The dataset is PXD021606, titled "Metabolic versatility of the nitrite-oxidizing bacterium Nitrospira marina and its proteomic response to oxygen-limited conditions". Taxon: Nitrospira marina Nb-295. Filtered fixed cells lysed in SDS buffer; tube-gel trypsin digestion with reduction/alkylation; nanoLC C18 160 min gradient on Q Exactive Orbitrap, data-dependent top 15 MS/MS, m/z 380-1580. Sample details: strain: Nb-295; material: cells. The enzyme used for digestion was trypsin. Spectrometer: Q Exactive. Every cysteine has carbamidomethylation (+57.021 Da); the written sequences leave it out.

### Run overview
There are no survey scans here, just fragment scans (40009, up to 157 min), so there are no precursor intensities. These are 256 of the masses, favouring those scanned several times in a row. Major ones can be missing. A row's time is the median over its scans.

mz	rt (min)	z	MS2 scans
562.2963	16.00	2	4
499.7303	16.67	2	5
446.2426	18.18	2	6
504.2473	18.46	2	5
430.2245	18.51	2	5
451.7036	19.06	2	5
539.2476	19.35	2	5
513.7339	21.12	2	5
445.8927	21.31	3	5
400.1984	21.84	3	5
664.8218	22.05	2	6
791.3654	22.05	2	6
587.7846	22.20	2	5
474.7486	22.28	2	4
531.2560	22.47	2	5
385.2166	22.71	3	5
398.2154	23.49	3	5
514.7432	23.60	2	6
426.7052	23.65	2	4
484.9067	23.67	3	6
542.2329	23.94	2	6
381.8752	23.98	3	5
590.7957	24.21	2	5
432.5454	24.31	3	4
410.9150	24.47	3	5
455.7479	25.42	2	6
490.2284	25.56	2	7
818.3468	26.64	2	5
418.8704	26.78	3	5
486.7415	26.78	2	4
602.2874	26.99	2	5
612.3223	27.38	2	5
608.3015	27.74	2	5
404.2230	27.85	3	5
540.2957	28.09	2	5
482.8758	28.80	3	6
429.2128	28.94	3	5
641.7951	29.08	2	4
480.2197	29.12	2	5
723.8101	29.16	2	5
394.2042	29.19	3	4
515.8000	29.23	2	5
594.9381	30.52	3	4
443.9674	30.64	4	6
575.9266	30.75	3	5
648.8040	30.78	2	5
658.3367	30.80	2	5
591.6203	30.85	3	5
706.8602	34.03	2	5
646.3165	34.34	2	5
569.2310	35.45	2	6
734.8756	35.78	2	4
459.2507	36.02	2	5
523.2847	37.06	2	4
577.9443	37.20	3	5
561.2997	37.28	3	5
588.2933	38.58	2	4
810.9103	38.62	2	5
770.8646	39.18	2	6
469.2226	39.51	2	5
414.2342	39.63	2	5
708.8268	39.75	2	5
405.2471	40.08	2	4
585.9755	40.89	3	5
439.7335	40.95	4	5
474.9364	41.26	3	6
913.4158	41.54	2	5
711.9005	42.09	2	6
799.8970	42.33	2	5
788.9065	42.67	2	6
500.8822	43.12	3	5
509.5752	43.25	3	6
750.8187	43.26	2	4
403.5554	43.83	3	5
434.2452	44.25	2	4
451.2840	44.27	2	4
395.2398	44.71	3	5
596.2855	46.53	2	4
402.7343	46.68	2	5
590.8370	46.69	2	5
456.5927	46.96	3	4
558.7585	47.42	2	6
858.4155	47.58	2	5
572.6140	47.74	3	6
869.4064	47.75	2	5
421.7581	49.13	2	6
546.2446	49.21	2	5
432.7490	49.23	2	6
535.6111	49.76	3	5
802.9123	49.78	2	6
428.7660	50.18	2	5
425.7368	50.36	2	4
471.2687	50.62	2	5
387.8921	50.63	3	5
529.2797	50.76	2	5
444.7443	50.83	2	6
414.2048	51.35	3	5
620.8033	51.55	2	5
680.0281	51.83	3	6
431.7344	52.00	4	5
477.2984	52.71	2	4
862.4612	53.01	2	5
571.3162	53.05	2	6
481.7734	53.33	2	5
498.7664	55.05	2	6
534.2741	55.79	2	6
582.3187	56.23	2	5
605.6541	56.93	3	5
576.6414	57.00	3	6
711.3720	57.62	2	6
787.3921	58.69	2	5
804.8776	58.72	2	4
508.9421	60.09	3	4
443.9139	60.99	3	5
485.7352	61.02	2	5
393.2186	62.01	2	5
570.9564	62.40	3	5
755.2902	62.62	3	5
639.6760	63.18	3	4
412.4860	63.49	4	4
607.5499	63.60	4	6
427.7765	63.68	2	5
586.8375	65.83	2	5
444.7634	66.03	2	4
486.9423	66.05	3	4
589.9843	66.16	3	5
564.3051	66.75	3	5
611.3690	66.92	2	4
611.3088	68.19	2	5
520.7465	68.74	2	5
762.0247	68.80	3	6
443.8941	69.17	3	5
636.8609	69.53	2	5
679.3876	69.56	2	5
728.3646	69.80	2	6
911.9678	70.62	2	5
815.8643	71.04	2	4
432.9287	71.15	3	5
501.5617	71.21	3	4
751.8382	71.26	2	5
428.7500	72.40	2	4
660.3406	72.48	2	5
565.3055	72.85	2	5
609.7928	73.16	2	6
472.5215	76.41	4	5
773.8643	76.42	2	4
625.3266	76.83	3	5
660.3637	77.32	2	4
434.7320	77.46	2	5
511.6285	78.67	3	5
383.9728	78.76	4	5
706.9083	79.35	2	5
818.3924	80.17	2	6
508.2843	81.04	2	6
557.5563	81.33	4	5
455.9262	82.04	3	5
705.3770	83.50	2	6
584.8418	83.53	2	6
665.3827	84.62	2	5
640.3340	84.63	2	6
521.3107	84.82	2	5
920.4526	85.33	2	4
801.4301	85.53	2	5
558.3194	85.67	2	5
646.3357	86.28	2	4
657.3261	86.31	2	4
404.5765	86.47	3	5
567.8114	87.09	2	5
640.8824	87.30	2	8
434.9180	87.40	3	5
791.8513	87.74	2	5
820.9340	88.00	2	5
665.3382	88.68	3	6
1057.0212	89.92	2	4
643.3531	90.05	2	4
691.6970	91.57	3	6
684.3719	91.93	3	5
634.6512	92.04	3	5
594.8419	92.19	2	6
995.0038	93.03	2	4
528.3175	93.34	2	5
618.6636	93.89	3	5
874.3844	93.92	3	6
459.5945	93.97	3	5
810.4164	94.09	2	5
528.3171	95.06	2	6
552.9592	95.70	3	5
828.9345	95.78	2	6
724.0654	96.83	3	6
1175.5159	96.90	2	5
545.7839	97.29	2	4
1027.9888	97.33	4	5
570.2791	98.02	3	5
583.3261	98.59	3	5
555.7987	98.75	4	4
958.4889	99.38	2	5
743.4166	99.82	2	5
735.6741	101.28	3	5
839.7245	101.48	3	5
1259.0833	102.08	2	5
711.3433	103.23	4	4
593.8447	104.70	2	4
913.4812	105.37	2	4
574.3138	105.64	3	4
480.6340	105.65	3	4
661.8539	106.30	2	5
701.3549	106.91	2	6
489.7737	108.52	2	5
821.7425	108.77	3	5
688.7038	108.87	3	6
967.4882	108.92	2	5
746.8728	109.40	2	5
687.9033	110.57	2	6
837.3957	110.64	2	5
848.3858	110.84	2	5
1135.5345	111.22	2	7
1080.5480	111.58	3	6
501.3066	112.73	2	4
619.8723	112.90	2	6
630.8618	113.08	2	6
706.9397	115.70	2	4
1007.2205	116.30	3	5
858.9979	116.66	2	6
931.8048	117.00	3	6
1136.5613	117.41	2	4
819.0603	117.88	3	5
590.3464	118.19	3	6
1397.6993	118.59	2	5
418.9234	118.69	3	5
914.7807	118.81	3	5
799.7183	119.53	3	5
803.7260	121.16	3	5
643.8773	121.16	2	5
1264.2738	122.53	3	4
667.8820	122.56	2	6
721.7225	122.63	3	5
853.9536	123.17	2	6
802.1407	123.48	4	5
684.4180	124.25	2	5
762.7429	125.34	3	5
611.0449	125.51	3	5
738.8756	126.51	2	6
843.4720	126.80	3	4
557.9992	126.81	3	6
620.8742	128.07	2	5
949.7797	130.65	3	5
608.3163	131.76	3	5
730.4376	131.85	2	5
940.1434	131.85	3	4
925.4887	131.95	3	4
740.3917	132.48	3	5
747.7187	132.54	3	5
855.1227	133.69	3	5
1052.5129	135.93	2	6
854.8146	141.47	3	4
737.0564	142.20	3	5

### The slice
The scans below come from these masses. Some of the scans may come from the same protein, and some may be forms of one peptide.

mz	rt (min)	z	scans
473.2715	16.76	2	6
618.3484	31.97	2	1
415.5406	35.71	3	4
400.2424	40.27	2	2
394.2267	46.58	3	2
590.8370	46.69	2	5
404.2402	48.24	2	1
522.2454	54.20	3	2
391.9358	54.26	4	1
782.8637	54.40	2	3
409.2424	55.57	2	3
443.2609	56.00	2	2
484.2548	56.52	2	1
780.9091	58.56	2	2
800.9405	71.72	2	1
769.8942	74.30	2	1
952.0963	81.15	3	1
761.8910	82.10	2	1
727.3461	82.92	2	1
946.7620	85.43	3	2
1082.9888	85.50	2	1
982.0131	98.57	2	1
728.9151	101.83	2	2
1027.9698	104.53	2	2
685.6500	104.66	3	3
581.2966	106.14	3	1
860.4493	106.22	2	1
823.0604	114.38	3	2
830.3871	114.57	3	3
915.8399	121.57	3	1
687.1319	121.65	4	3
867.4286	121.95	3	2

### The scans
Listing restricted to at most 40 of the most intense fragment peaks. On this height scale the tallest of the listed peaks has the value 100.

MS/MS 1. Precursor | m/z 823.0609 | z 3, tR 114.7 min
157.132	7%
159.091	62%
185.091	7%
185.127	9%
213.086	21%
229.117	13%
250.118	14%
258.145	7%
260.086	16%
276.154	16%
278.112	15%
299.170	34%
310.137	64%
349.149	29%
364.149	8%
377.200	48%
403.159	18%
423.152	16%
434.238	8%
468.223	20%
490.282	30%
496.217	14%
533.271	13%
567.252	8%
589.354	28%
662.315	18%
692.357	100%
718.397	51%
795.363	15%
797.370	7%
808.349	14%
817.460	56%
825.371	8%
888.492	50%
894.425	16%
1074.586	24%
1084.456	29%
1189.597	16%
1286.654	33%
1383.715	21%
Putative IDs:
1. LANYAEYSGDPPDWAVEVLTEK (0.99)
Protein: ATP-citrate lyase, beta subunit (aclB, A0A0K2G827, Nitrospira moscoviensis)
Peak assignments: 157.132 [a2] | 159.091 [immonium W] | 185.091 [internal DP-CO] | 185.127 [b2] | 213.086 [internal DP] | 229.117 [internal VE] | 250.118 [internal NY-CO] | 258.145 [y2-H2O] | 260.086 [internal SGD] | 276.154 [y2] | 278.112 [internal NY] | 299.170 [b3] | 310.137 [internal DPP] | 349.149 [internal ANY] | 364.149 [internal YAE] | 377.200 [y3] | 423.152 [internal YSGD] | 490.282 [y4] | 496.217 [internal PPDW] | 533.271 [b5] | 567.252 [internal PPDWA] | 589.354 [y5] | 662.315 [b6] | 692.357 [y12++] | 718.397 [y6] | 808.349 [b7-NH3] | 817.460 [y7] | 825.371 [b7] | 888.492 [y8] | 894.425 [y16-H2O++] | 1074.586 [y9] | 1084.456 [b10] | 1189.597 [y10] | 1286.654 [y11] | 1383.715 [y12]

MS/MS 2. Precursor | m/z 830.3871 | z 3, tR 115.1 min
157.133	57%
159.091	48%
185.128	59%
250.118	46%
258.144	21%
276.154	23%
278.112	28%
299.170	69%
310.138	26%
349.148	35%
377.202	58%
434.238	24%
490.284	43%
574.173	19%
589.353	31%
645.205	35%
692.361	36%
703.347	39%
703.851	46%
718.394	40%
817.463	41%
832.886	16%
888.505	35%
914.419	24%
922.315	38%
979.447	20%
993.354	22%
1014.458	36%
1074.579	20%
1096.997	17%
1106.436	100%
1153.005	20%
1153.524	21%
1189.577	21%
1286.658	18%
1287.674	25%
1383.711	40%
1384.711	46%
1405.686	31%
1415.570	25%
Putative IDs: unidentified

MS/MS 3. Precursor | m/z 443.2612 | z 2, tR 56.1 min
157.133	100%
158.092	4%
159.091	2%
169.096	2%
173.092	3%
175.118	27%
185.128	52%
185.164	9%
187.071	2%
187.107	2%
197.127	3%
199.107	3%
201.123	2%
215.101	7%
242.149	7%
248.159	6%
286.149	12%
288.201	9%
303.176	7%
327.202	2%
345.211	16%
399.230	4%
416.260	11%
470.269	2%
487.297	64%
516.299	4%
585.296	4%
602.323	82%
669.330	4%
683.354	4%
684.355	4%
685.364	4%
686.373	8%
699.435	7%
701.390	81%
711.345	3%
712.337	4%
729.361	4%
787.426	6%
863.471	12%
Putative IDs:
1. ALVDAAK[Acetyl]R (0.95)
Protein: Response regulator, LuxR family (NITMOv2_4017, A0A0K2GHK1, Nitrospira moscoviensis)
Peak assignments: 157.133 [a2] | 158.092 [y1-NH3] | 175.118 [y1] | 185.128 [b2] | 187.071 [internal DA] | 187.107 [internal VD-CO] | 215.101 [internal VD] | 242.149 [internal AK[Acetyl]] | 416.260 [y3] | 487.297 [y4] | 585.296 [y5-NH3] | 602.323 [y5] | 701.390 [y6]

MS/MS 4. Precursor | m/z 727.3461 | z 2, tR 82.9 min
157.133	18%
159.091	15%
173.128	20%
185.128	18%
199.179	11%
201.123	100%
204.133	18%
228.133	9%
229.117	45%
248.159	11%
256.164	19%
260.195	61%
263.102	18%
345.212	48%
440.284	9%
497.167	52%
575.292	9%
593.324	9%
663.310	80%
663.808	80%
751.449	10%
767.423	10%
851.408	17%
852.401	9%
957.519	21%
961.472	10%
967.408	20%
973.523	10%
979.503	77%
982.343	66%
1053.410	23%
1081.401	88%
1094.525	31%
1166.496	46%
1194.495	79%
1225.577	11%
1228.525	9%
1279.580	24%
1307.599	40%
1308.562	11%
Putative IDs:
1. DLMDPDTGDVILK with a sodium ion in place of a proton (+21.982 Da); the site is not settled (0.90)
Protein: DNA-directed RNA polymerase subunit beta (rpoB, A0A0K2GAJ6, Nitrospira moscoviensis)
Peak assignments: 201.123 [a2] | 229.117 [b2] | 260.195 [y2] | 767.423 [y7] | 979.503 [y9] | 982.343 [b9] | 1053.410 [a10] | 1081.401 [b10] | 1094.525 [y10] | 1166.496 [a11] | 1194.495 [b11] | 1225.577 [y11] | 1279.580 [a12] | 1307.599 [b12]

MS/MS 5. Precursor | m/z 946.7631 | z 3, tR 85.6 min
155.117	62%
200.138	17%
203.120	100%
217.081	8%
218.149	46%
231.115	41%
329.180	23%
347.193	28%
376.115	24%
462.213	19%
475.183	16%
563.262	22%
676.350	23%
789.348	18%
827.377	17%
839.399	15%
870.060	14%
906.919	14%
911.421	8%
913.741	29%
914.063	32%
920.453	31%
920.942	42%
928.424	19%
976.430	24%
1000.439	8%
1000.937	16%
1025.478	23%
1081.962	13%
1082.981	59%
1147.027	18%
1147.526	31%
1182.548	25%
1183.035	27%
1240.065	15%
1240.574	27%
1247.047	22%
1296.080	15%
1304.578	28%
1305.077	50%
Putative IDs:
1. VMEDAKN[Deamidated]VENDRYAFSEYISEEAK (0.95)
Protein: 2-oxoacid:ferredoxin oxidoreductase, beta subunit (forB, A0A0K2G8D4, Nitrospira moscoviensis)
Peak assignments: 200.138 [y2-H2O] | 203.120 [a2] | 217.081 [internal SE] | 218.149 [y2] | 231.115 [b2] | 329.180 [y3-H2O] | 347.193 [y3] | 376.115 [internal MED] | 475.183 [b4] | 563.262 [y5] | 676.350 [y6] | 789.348 [b7] | 839.399 [y7] | 870.060 [y22+++] | 911.421 [y15++] | 913.741 [y23+++] | 1000.439 [b17++] | 1000.937 [b17++ iso1] | 1025.478 [y17++] | 1081.962 [b18++] | 1082.981 [y18++] | 1147.027 [y19++] | 1147.526 [y19++ iso1] | 1182.548 [y20++] | 1240.065 [y21++] | 1240.574 [y21++ iso1] | 1296.080 [y22-NH3++] | 1304.578 [y22++] | 1305.077 [y22++ iso1]

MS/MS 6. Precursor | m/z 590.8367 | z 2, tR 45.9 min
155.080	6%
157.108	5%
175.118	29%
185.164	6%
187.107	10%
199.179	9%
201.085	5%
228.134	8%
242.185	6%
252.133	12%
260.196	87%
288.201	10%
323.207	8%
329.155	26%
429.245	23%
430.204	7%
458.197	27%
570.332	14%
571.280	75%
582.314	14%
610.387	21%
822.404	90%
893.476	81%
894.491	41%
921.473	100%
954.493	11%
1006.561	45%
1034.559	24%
Putative IDs:
1. RGDELPPGVIK (0.99)
Protein: DNA-directed RNA polymerase subunit beta (rpoB, A0A0K2GAJ6, Nitrospira moscoviensis)
Peak assignments: 155.080 [internal PG] | 242.185 [y2-H2O] | 252.133 [internal PPG] | 260.196 [y2] | 329.155 [b3] | 430.204 [a4] | 458.197 [b4] | 571.280 [b5] | 610.387 [y6] | 822.404 [b8] | 893.476 [a9] | 921.473 [b9] | 1006.561 [a10] | 1034.559 [b10]

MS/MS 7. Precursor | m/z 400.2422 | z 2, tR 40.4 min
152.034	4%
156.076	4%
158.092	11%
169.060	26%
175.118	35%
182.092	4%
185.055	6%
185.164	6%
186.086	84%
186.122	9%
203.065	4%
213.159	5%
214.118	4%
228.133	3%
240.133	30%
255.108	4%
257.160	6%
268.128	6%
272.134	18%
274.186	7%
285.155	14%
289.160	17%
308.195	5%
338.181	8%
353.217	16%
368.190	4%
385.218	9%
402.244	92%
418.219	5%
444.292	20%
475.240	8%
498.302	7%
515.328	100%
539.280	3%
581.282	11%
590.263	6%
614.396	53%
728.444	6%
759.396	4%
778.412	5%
Putative IDs:
1. GQVLIGGR (0.90)
Protein: Alanine racemase (alr, A0ABN7LVK3, Nitrospira defluvii)
Peak assignments: 158.092 [a2] | 169.060 [b2-NH3] | 175.118 [y1] | 185.164 [internal VL-CO] | 186.086 [b2] | 213.159 [internal VL] | 228.133 [internal QV] | 257.160 [a3] | 268.128 [b3-NH3] | 272.134 [y3-NH3] | 285.155 [b3] | 289.160 [y3] | 385.218 [y4-NH3] | 402.244 [y4] | 498.302 [y5-NH3] | 515.328 [y5] | 614.396 [y6]

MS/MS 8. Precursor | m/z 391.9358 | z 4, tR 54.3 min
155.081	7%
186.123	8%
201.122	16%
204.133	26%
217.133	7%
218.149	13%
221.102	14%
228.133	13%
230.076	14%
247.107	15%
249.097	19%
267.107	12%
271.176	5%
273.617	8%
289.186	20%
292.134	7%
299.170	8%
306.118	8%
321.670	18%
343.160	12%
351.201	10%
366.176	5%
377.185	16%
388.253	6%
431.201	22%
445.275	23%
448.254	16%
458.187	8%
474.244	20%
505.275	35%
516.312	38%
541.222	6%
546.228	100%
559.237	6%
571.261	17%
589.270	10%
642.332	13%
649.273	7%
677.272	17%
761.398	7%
Putative IDs:
1. EYRDMVEHGPFGK (0.90)
Protein: 2-oxoacid:ferredoxin oxidoreductase, beta subunit (forB, A0A0K2G8D4, Nitrospira moscoviensis)
Peak assignments: 155.081 [internal GP] | 186.123 [y2-H2O] | 204.133 [y2] | 249.097 [internal EH-H2O] | 267.107 [internal EH] | 273.617 [b4-H2O++] | 321.670 [y6++] | 351.201 [y3] | 366.176 [internal VEH] | 377.185 [y7-H2O++] | 431.201 [b3-H2O] | 448.254 [y4] | 505.275 [y5] | 546.228 [b4-H2O] | 559.237 [b9++] | 642.332 [y6] | 677.272 [b5-H2O]

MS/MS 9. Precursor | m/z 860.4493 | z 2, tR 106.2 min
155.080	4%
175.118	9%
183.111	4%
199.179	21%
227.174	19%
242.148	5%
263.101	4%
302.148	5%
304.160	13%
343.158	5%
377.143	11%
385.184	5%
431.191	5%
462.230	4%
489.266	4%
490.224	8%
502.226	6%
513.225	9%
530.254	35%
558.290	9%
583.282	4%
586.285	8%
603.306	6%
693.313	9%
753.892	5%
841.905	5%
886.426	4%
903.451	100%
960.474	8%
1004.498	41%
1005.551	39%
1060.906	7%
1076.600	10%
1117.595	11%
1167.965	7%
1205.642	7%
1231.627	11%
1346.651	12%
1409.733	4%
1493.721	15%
Putative IDs:
1. ILFDNLTPLYPEER (0.99)
Protein: Transcription termination factor Rho (rho, A0A0K2G8R5, Nitrospira moscoviensis)
Peak assignments: 175.118 [y1] | 199.179 [a2] | 227.174 [b2] | 263.101 [internal FD] | 304.160 [y2] | 343.158 [internal DNL] | 377.143 [internal FDN] | 489.266 [b4] | 490.224 [internal LFDN] | 513.225 [y4-NH3] | 530.254 [y4] | 586.285 [b5-NH3] | 603.306 [b5] | 693.313 [y5] | 886.426 [y7-NH3] | 903.451 [y7] | 1004.498 [y8] | 1231.627 [y10] | 1346.651 [y11] | 1493.721 [y12]

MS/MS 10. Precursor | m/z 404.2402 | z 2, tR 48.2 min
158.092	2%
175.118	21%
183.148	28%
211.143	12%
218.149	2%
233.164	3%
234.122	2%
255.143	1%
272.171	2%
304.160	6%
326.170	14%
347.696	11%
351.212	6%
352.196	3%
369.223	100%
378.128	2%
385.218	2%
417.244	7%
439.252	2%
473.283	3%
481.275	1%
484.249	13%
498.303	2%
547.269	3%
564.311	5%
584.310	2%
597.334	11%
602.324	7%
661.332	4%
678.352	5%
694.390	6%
Putative IDs:
1. DIPLPPR (0.85)
Protein: Polymerase nucleotidyl transferase domain-containing protein (NIDE2205, D8PFB2, Nitrospira defluvii)
Peak assignments: 158.092 [y1-NH3] | 175.118 [y1] | 183.148 [internal IP-CO] | 211.143 [internal IP] | 255.143 [y2-NH3] | 272.171 [y2] | 326.170 [b3] | 351.212 [y3-H2O] | 352.196 [y3-NH3] | 369.223 [y3] | 439.252 [b4]

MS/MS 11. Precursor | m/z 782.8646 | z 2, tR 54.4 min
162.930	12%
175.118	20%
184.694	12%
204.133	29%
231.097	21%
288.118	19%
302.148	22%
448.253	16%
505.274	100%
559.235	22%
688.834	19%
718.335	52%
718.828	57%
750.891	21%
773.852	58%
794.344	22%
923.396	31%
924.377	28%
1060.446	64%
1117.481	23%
Same neutral mass as scan 8, in a different charge state and at about the same time. Recurring here: that scan's b9++, y2, y4 and y5.
Putative IDs:
1. EYRDMVEHGPFGK (0.99)
Protein: 2-oxoacid:ferredoxin oxidoreductase, beta subunit (forB, A0A0K2G8D4, Nitrospira moscoviensis)
Peak assignments: 204.133 [y2] | 302.148 [internal GPF] | 448.253 [y4] | 505.274 [y5] | 559.235 [b9++] | 718.335 [y12++] | 773.852 [parent-H2O++] | 794.344 [b6] | 923.396 [b7] | 1060.446 [b8]

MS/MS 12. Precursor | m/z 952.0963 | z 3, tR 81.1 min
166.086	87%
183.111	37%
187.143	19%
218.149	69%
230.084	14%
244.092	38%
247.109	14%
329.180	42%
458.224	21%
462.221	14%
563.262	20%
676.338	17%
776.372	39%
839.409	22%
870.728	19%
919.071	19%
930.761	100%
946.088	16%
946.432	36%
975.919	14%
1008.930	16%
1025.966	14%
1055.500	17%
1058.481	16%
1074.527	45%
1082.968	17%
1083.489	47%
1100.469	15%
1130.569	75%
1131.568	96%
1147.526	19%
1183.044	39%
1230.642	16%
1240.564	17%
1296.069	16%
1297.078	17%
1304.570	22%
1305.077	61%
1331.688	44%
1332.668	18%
Putative IDs:
1. VM[Oxidation]EDAKNVEN[Deamidated]DRYAFSEYISEEAK (0.50)
2. VM[Oxidation]EDAKN[Deamidated]VENDRYAFSEYISEEAK (0.25)
Protein: 2-oxoacid:ferredoxin oxidoreductase, beta subunit (forB, A0A0K2G8D4, Nitrospira moscoviensis), if the peptide is right
Peak assignments under the best match: 183.111 [b2-CH4SO] | 218.149 [y2] | 247.109 [b2] | 329.180 [y3-H2O] | 458.224 [y4-H2O] | 563.262 [y5] | 676.338 [y6] | 839.409 [y7] | 919.071 [y23+++] | 930.761 [parent-CH4SO+++] | 946.088 [parent-H2O+++] | 946.432 [parent-NH3+++] | 1025.966 [y17++] | 1055.500 [y9] | 1082.968 [y18++] | 1083.489 [b10-CH4SO] | 1296.069 [y22-NH3++] | 1304.570 [y22++] | 1305.077 [y22++ iso1]

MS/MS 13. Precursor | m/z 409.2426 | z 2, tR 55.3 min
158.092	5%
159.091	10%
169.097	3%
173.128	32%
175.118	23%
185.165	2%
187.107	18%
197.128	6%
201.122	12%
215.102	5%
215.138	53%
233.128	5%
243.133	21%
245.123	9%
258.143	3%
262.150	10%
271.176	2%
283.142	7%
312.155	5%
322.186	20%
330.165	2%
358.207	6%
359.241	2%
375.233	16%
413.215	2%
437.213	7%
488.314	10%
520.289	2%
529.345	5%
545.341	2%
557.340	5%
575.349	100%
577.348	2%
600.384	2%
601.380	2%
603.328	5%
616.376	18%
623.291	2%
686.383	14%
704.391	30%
Putative IDs:
1. IESLISR (0.50)
2. LESILSR (0.50)
Protein: Putative Zn-dependent peptidase, M16 family (NITMOv2_4176, A0A0K2GHZ8, Nitrospira moscoviensis)
Peak assignments under the best match: 158.092 [y1-NH3] | 173.128 [internal SL-CO] | 175.118 [y1] | 201.122 [internal SL] | 215.138 [a2] | 243.133 [b2] | 245.123 [y2-NH3] | 262.150 [y2] | 312.155 [b3-H2O] | 330.165 [b3] | 358.207 [y3-NH3] | 375.233 [y3] | 488.314 [y4] | 557.340 [y5-H2O] | 575.349 [y5] | 686.383 [y6-H2O] | 704.391 [y6]

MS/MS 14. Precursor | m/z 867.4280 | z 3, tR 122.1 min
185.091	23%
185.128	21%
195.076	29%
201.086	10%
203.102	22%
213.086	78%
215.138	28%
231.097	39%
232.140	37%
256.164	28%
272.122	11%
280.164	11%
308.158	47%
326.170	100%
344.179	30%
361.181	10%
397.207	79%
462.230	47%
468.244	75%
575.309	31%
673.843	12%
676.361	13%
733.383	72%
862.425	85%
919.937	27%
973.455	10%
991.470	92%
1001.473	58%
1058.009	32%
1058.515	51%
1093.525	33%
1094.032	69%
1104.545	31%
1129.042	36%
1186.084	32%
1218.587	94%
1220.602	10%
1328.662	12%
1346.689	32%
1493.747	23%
Putative IDs:
1. NALAALYEETFRN[Deamidated]LEEGTITEGR picked at isotope +2 (0.50)
2. N[Deamidated]ALAALYEETFRNLEEGTITEGR picked at isotope +2 (0.35)
3. NALAALYEETFRNLEEGTITEGR picked at isotope +3 (0.05)
Protein: Small ribosomal subunit protein bS1 (rpsA, A0A0K2G782, Nitrospira moscoviensis)
Peak assignments under the best match: 232.140 [y2] | 256.164 [internal ALA] | 326.170 [internal ITE-H2O] | 344.179 [internal ITE] | 361.181 [y3] | 462.230 [y4] | 575.309 [y5] | 676.361 [y6] | 733.383 [y7] | 862.425 [y8] | 973.455 [y9-H2O] | 991.470 [y9] | 1058.515 [b10-H2O] | 1104.545 [y10]

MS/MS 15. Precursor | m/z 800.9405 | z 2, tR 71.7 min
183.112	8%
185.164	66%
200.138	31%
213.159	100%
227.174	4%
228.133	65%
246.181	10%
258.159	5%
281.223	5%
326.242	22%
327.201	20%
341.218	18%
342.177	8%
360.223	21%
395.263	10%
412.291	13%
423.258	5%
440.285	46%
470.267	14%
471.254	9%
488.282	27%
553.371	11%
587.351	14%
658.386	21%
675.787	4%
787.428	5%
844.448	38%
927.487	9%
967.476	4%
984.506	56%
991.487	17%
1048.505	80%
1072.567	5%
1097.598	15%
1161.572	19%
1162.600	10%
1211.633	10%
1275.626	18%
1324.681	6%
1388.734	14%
Putative IDs:
1. IVLNVGM[Oxidation]GEAIQNVK (0.90)
Protein: Large ribosomal subunit protein uL5 (rplE, A0ABM8R853, Nitrospira defluvii)
Peak assignments: 185.164 [a2] | 200.138 [internal LN-CO] | 213.159 [b2] | 228.133 [internal LN] | 246.181 [y2] | 326.242 [b3] | 327.201 [internal VLN] | 342.177 [internal QNV] | 360.223 [y3] | 412.291 [a4] | 423.258 [b4-NH3] | 440.285 [b4] | 470.267 [y4-H2O] | 471.254 [y4-NH3] | 488.282 [y4] | 1097.598 [y11-CH4SO] | 1211.633 [y12-CH4SO] | 1275.626 [y12]

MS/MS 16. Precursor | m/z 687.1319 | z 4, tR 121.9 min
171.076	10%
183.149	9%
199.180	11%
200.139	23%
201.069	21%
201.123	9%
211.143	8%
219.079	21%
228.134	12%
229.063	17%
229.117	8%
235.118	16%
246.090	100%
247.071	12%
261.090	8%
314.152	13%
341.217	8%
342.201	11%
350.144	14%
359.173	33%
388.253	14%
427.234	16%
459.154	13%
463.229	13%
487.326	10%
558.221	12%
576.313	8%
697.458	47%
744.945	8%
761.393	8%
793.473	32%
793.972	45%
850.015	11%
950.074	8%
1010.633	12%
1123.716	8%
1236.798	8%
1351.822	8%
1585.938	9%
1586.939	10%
Putative IDs: no reliable match

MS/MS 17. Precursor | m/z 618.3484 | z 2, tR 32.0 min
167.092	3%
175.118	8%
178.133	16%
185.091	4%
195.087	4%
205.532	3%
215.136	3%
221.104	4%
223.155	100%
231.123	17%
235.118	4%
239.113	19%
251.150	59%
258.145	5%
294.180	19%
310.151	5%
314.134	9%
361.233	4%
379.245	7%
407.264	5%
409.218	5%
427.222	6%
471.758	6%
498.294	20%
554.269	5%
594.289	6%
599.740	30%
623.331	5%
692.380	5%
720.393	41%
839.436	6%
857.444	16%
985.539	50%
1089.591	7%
Putative IDs:
1. HIKHPSELFK (0.99)
Protein: Small ribosomal subunit protein bS1 (rpsA, A0A0K2G782, Nitrospira moscoviensis)
Peak assignments: 185.091 [internal PS] | 223.155 [a2] | 235.118 [internal HP] | 251.150 [b2] | 294.180 [y2] | 314.134 [internal PSE] | 361.233 [b3-H2O] | 379.245 [b3] | 407.264 [y3] | 471.758 [b8++] | 498.294 [b4-H2O] | 623.331 [y5] | 720.393 [y6] | 839.436 [y7-H2O] | 857.444 [y7] | 985.539 [y8] | 1089.591 [b9]

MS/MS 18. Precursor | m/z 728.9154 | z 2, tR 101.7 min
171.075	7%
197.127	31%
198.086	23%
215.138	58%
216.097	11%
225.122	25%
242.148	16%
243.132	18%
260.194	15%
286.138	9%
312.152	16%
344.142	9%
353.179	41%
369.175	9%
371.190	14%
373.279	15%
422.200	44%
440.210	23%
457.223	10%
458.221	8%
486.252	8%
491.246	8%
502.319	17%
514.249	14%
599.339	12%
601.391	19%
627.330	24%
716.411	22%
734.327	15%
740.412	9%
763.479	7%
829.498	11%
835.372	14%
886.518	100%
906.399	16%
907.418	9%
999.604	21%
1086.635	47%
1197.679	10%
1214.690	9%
Putative IDs: unknown

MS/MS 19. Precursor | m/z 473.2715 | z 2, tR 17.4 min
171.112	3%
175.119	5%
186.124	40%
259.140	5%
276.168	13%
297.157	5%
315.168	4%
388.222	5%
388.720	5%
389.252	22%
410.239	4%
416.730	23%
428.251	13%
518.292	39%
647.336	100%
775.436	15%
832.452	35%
Putative IDs: unassigned

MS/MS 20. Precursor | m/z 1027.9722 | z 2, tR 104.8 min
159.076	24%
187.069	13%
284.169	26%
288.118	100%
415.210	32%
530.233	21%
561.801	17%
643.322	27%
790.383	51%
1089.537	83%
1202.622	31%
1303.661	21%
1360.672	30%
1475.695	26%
Putative IDs:
1. TGEYEDGTLGEIFLDMHK (0.99)
Protein: a variant or close relative of Vitamin B12-dependent ribonucleotide reductase (nrdJ, A0A0K2GCN6, Nitrospira moscoviensis)
Peak assignments: 159.076 [b2] | 187.069 [internal GE] | 284.169 [y2] | 288.118 [b3] | 415.210 [y3] | 530.233 [y4] | 643.322 [y5] | 790.383 [y6] | 1089.537 [y9] | 1202.622 [y10] | 1303.661 [y11] | 1360.672 [y12] | 1475.695 [y13]

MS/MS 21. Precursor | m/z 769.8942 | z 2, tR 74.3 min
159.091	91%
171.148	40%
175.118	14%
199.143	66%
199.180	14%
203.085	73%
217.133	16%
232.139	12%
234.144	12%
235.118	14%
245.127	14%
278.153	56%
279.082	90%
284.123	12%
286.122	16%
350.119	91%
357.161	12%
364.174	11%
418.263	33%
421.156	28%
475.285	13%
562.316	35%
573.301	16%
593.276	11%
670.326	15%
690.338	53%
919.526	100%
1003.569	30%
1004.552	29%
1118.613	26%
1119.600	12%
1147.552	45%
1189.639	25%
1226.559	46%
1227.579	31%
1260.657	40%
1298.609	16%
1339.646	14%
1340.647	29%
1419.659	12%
Putative IDs:
1. M[Oxidation]MAAAQPFISGAISK (0.55)
2. MM[Oxidation]AAAQPFISGAISK (0.35)
Protein: Vitamin B12-dependent ribonucleotide reductase (nrdJ, A0A0K2GCN6, Nitrospira moscoviensis)
Peak assignments under the best match: 234.144 [y2] | 279.082 [b2] | 286.122 [b3-CH4SO] | 350.119 [b3] | 418.263 [y4] | 421.156 [b4] | 475.285 [y5] | 562.316 [y6] | 573.301 [internal PFISGA] | 919.526 [y9] | 1118.613 [y11]

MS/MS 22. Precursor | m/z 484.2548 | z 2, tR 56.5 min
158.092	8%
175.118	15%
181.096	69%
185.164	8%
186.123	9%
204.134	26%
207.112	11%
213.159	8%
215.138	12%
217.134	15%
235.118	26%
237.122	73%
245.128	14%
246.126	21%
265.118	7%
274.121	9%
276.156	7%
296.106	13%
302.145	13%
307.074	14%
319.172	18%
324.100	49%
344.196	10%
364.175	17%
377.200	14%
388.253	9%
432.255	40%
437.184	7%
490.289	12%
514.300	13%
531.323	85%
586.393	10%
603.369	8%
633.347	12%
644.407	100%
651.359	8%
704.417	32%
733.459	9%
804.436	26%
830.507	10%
Putative IDs:
1. YCIVISGR (0.99)
Protein: Biotin synthase (bioB, A0A0K2GA04, Nitrospira moscoviensis)
Peak assignments: 158.092 [y1-NH3] | 175.118 [y1] | 185.164 [internal IV-CO] | 213.159 [internal IV] | 246.126 [internal CI-CO] | 274.121 [internal CI] | 296.106 [a2] | 302.145 [y3-NH3] | 319.172 [y3] | 324.100 [b2] | 432.255 [y4] | 437.184 [b3] | 514.300 [y5-NH3] | 531.323 [y5] | 644.407 [y6] | 804.436 [y7]

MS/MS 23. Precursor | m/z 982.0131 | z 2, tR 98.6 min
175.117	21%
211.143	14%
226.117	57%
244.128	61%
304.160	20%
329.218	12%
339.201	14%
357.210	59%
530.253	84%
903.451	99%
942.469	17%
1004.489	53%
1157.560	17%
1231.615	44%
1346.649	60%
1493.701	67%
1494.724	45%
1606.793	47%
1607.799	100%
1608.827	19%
Against scan 9, the neutral mass is about 243.13 Da heavier. Shared peaks include scan 9's y1, y2, y4, y7, y8, y10, y11 and y12.
Putative IDs:
1. DKILFDNLTPLYPEER (0.99)
Protein: Transcription termination factor Rho (rho, A0A0K2G8R5, Nitrospira moscoviensis)
Peak assignments: 175.117 [y1] | 211.143 [internal PL] | 226.117 [b2-H2O] | 244.128 [b2] | 304.160 [y2] | 329.218 [a3] | 339.201 [b3-H2O] | 357.210 [b3] | 530.253 [y4] | 903.451 [y7] | 1004.489 [y8] | 1231.615 [y10] | 1346.649 [y11] | 1493.701 [y12] | 1606.793 [y13]

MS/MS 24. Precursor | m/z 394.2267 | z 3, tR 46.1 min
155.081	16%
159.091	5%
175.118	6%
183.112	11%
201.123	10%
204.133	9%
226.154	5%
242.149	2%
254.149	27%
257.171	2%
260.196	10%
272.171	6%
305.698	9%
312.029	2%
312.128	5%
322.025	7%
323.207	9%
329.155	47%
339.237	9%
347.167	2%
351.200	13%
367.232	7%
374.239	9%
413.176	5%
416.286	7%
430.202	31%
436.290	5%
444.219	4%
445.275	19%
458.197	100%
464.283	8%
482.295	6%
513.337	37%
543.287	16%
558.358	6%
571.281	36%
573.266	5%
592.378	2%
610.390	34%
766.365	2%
The same neutral mass as scan 6, in a different charge state and at about the same time. Shared peaks include scan 6's b3, b4, b5, y2 and y6.
Putative IDs:
1. RGDELPPGVIK (0.99)
Protein: DNA-directed RNA polymerase subunit beta (rpoB, A0A0K2GAJ6, Nitrospira moscoviensis)
Peak assignments: 155.081 [internal PG] | 254.149 [internal PGV] | 257.171 [y5++] | 260.196 [y2] | 305.698 [y6++] | 312.128 [b3-NH3] | 329.155 [b3] | 351.200 [internal PPGV] | 367.232 [internal PGVI] | 416.286 [y4] | 430.202 [a4] | 458.197 [b4] | 464.283 [internal PPGVI] | 513.337 [y5] | 543.287 [a5] | 571.281 [b5] | 610.390 [y6]

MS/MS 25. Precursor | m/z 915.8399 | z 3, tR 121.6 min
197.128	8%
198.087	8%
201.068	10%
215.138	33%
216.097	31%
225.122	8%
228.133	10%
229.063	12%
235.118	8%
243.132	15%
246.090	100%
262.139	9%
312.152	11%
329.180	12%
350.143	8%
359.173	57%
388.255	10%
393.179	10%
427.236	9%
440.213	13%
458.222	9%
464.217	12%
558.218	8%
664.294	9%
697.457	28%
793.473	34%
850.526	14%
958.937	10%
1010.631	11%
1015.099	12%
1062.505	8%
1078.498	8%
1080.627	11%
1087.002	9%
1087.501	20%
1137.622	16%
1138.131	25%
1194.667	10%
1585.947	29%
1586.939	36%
Putative IDs: no peptide assigned

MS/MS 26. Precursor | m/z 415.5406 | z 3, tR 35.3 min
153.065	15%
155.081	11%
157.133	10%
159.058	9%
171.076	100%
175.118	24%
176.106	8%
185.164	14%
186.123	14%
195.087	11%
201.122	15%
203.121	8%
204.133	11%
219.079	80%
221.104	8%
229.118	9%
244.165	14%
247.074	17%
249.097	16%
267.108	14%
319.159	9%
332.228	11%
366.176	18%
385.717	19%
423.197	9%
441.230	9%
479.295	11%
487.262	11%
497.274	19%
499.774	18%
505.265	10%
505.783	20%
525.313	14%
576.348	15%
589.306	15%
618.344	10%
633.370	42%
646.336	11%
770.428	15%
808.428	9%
Putative IDs:
1. DMVEHGPFGKK (0.98)
Protein: 2-oxoacid:ferredoxin oxidoreductase, beta subunit (forB, A0A0K2G8D4, Nitrospira moscoviensis)
Peak assignments: 219.079 [a2] | 247.074 [b2] | 332.228 [y3] | 366.176 [internal VEH] | 385.717 [y7++] | 423.197 [internal VEHG] | 441.230 [y8-H2O++] | 479.295 [y4] | 499.774 [y9++] | 576.348 [y5] | 633.370 [y6] | 770.428 [y7]

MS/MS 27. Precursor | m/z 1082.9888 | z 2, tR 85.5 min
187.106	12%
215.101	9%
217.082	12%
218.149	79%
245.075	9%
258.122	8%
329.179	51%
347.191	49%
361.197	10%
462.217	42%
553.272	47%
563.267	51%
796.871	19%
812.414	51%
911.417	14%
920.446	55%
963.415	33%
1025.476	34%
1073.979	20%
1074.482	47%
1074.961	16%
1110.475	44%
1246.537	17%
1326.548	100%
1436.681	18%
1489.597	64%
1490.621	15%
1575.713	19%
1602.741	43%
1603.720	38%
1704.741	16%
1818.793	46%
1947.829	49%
Against scan 5, the neutral mass is about 673.30 Da lighter. The peaks in common include that scan's y2, y3, y5, y15++ and y17++.
Putative IDs:
1. N[Deamidated]VENDRYAFSEYISEEAK (0.99)
Protein: 2-oxoacid:ferredoxin oxidoreductase, beta subunit (forB, A0A0K2G8D4, Nitrospira moscoviensis)
Peak assignments: 187.106 [a2] | 215.101 [b2] | 217.082 [internal SE] | 218.149 [y2] | 329.179 [y3-H2O] | 347.191 [y3] | 563.267 [y5] | 796.871 [y13++] | 911.417 [y15++] | 963.415 [b8] | 1025.476 [y17++] | 1073.979 [parent-H2O++] | 1074.482 [parent-NH3++] | 1110.475 [b9] | 1326.548 [b11] | 1436.681 [y12] | 1489.597 [b12] | 1575.713 [y13-NH3] | 1818.793 [b15] | 1947.829 [b16]

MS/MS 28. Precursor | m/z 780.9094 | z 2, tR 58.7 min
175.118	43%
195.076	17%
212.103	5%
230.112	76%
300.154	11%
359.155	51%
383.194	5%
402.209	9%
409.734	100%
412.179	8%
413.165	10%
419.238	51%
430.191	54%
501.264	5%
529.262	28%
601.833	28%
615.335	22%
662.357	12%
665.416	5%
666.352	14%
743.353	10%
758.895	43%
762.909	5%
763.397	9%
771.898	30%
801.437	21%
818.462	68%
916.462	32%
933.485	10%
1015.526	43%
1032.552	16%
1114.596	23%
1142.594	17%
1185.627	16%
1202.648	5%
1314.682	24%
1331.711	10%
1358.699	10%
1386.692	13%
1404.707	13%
Putative IDs:
1. TQEAVVDAVGRPYR (0.99)
Protein: a variant or close relative of Threonine synthase (thrC, A0ABN7L5L0, Nitrospira defluvii)
Peak assignments: 175.118 [y1] | 212.103 [b2-H2O] | 230.112 [b2] | 300.154 [internal EAV] | 359.155 [b3] | 409.734 [y7++] | 412.179 [b4-H2O] | 413.165 [b4-NH3] | 430.191 [b4] | 501.264 [a5] | 529.262 [b5] | 601.833 [y11++] | 666.352 [y12++] | 743.353 [b7] | 771.898 [parent-H2O++] | 801.437 [y7-NH3] | 818.462 [y7] | 916.462 [y8-NH3] | 933.485 [y8] | 1015.526 [y9-NH3] | 1032.552 [y9] | 1114.596 [y10-NH3] | 1185.627 [y11-NH3] | 1202.648 [y11] | 1314.682 [y12-NH3] | 1331.711 [y12] | 1358.699 [a13] | 1386.692 [b13]

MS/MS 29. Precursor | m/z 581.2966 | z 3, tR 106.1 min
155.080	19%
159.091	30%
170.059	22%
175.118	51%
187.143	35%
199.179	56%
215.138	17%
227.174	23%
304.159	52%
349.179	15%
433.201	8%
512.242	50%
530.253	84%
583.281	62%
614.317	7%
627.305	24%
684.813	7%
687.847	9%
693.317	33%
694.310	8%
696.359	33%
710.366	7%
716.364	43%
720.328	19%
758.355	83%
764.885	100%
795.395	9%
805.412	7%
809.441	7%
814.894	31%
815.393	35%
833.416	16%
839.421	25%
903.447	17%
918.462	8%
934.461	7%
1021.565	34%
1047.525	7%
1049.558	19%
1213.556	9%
Against scan 9, the neutral mass is about 21.98 Da heavier. The peaks in common include scan 9's b2, y1, y2, y4, y5 and y7.
Putative IDs:
1. ILFDNLTPLYPEER and a sodium ion in place of a proton (+21.982 Da), position not fixed by the fragments (0.90)
Protein: Transcription termination factor Rho (rho, A0A0K2G8R5, Nitrospira moscoviensis)
Peak assignments: 175.118 [y1] | 187.143 [internal LT-CO] | 199.179 [a2] | 215.138 [internal LT] | 227.174 [b2] | 304.159 [y2] | 433.201 [y3] | 512.242 [y4-H2O] | 530.253 [y4] | 684.813 [y11++] | 693.317 [y5] | 758.355 [y12++] | 814.894 [y13++] | 815.393 [y13++ iso1] | 839.421 [b7] | 903.447 [y7] | 918.462 [b8-H2O] | 1021.565 [a9] | 1049.558 [b9]

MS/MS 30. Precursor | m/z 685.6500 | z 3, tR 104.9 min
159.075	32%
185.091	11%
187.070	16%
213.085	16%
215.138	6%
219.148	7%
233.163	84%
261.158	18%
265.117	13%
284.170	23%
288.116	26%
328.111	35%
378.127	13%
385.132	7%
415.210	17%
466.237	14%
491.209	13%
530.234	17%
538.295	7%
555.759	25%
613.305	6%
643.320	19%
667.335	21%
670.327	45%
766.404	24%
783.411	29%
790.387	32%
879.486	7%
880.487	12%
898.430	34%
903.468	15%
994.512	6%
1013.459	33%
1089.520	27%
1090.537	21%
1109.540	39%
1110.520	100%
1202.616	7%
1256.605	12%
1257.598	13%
The same neutral mass as scan 20, at another charge and at about the same time. Shared peaks include scan 20's b2, b3, y2, y3, y4, y5, y6 and y10.
Putative IDs:
1. TGEYEDGTLGEIFLDMHK (0.99)
Protein: a variant or close relative of Vitamin B12-dependent ribonucleotide reductase (nrdJ, A0A0K2GCN6, Nitrospira moscoviensis)
Peak assignments: 159.075 [b2] | 284.170 [y2] | 288.116 [b3] | 415.210 [y3] | 530.234 [y4] | 643.320 [y5] | 790.387 [y6] | 903.468 [y7] | 1202.616 [y10]

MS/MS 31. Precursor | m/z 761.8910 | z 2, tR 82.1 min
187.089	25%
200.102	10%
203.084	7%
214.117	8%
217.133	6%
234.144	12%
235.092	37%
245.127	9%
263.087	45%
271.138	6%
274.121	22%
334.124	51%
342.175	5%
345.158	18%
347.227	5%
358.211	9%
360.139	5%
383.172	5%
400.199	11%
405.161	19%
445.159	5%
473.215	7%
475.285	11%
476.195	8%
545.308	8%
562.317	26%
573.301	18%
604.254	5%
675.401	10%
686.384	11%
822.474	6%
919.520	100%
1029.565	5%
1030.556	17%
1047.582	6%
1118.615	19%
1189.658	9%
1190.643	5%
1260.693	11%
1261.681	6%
Putative IDs:
1. MMAAAQPFISGAISK (0.99)
Protein: Vitamin B12-dependent ribonucleotide reductase (nrdJ, A0A0K2GCN6, Nitrospira moscoviensis)
Peak assignments: 200.102 [internal AQ] | 203.084 [internal MA] | 214.117 [internal AAA] | 217.133 [internal PF-CO] | 234.144 [y2] | 235.092 [a2] | 245.127 [internal PF] | 263.087 [b2] | 271.138 [internal AAQ] | 274.121 [internal MAA] | 334.124 [b3] | 342.175 [internal AAAQ] | 345.158 [internal MAAA] | 347.227 [y3] | 358.211 [internal PFI] | 405.161 [b4] | 475.285 [y5] | 476.195 [b5] | 562.317 [y6] | 573.301 [internal PFISGA] | 604.254 [b6] | 675.401 [y7] | 822.474 [y8] | 919.520 [y9] | 1029.565 [y10-H2O] | 1030.556 [y10-NH3] | 1047.582 [y10] | 1118.615 [y11] | 1189.658 [y12] | 1260.693 [y13]

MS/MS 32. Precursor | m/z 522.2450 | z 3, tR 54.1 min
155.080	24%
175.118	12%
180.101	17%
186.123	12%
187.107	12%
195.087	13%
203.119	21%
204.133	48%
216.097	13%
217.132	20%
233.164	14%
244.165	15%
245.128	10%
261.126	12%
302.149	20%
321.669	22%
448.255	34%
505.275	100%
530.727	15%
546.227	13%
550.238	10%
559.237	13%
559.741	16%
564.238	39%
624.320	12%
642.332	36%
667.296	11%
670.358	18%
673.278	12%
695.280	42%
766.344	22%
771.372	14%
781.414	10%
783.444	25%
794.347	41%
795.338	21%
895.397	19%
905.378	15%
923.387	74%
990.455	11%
Same neutral mass as scan 8, in a different charge state and at about the same time. Shared peaks include scan 8's b9++, y2, y4, y5, y6 and y6++.
Putative IDs:
1. EYRDMVEHGPFGK (0.99)
Protein: 2-oxoacid:ferredoxin oxidoreductase, beta subunit (forB, A0A0K2G8D4, Nitrospira moscoviensis)
Peak assignments: 155.080 [internal GP] | 186.123 [y2-H2O] | 187.107 [y2-NH3] | 195.087 [internal HG] | 204.133 [y2] | 217.132 [internal PF-CO] | 245.128 [internal PF] | 302.149 [internal GPF] | 321.669 [y6++] | 448.255 [y4] | 505.275 [y5] | 530.727 [b8++] | 546.227 [b4-H2O] | 550.238 [b9-H2O++] | 559.237 [b9++] | 559.741 [b9++ iso1] | 564.238 [b4] | 642.332 [y6] | 695.280 [b5] | 771.372 [y7] | 794.347 [b6] | 895.397 [a7] | 905.378 [b7-H2O] | 923.387 [b7]

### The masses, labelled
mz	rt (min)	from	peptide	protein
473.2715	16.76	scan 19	not assigned	-
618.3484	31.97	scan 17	HIKHPSELFK	rpsA
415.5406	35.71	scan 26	DMVEHGPFGKK	forB
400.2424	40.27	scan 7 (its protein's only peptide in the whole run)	GQVLIGGR	alr (rests on one peptide)
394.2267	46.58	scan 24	RGDELPPGVIK	rpoB
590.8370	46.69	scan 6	RGDELPPGVIK	rpoB
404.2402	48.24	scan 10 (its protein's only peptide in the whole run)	DIPLPPR	Polymerase nucleotidyl transferase domain-containing protein (D8PFB2) (rests on one peptide)
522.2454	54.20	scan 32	EYRDMVEHGPFGK	forB
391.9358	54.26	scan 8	EYRDMVEHGPFGK	forB
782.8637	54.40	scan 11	EYRDMVEHGPFGK	forB
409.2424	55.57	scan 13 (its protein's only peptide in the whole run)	IESLISR (I or L uncertain)	Putative Zn-dependent peptidase, M16 family (A0A0K2GHZ8) (rests on one peptide)
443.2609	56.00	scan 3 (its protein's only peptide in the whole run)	ALVDAAK[Acetyl]R	Response regulator, LuxR family (A0A0K2GHK1) (rests on one peptide)
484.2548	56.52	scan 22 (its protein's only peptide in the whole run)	YCIVISGR	bioB (rests on one peptide)
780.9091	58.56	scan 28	TQEAVVDAVGRPYR	a variant or close relative of thrC
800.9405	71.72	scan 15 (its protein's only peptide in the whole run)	IVLNVGM[Oxidation]GEAIQNVK	rplE (rests on one peptide)
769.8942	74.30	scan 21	M[Oxidation]MAAAQPFISGAISK (site uncertain)	nrdJ
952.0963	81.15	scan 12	VM[Oxidation]EDAKNVEN[Deamidated]DRYAFSEYISEEAK (only a guess)	forB, if the peptide is right
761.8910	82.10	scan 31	MMAAAQPFISGAISK	nrdJ
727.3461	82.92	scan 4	DLMDPDTGDVILK with a sodium ion in place of a proton (+21.982 Da); the site is not settled	rpoB
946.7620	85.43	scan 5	VMEDAKN[Deamidated]VENDRYAFSEYISEEAK	forB
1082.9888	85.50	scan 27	N[Deamidated]VENDRYAFSEYISEEAK	forB
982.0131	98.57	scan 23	DKILFDNLTPLYPEER	rho
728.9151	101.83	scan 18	not assigned	-
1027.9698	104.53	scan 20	TGEYEDGTLGEIFLDMHK	a variant or close relative of nrdJ
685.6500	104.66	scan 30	TGEYEDGTLGEIFLDMHK	a variant or close relative of nrdJ
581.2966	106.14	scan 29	ILFDNLTPLYPEER with a sodium ion in place of a proton (+21.982 Da); the site is not settled	rho
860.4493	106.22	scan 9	ILFDNLTPLYPEER	rho
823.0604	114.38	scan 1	LANYAEYSGDPPDWAVEVLTEK	aclB
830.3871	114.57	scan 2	not assigned	-
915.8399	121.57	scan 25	not assigned	-
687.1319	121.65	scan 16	not assigned	-
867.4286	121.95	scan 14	NALAALYEETFRN[Deamidated]LEEGTITEGR picked at isotope +2 (uncertain)	rpsA

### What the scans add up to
- Scans 4, 6 and 24: 2 peptides of DNA-directed RNA polymerase subunit beta (rpoB, A0A0K2GAJ6, Nitrospira moscoviensis). These scans cover residues 995-1007 and 1066-1076 of its 1318 residues.
- Scans 5, 8, 11, 26, 27 and 32: 4 peptides of 2-oxoacid:ferredoxin oxidoreductase, beta subunit (forB, A0A0K2G8D4, Nitrospira moscoviensis). These scans cover residues 19-32 and 250-273 of its 299 residues. Scan 12 may belong here too.
- Scans 9, 23 and 29: 2 peptides of Transcription termination factor Rho (rho, A0A0K2G8R5, Nitrospira moscoviensis). These scans cover residues 137-152 of its 423 residues.
- Scans 14 and 17: 2 peptides of Small ribosomal subunit protein bS1 (rpsA, A0A0K2G782, Nitrospira moscoviensis). These scans cover residues 15-37 and 409-418 of its 569 residues.
- Scans 20, 21, 30 and 31: 2 peptides of Vitamin B12-dependent ribonucleotide reductase (nrdJ, A0A0K2GCN6, Nitrospira moscoviensis) or of its close relatives.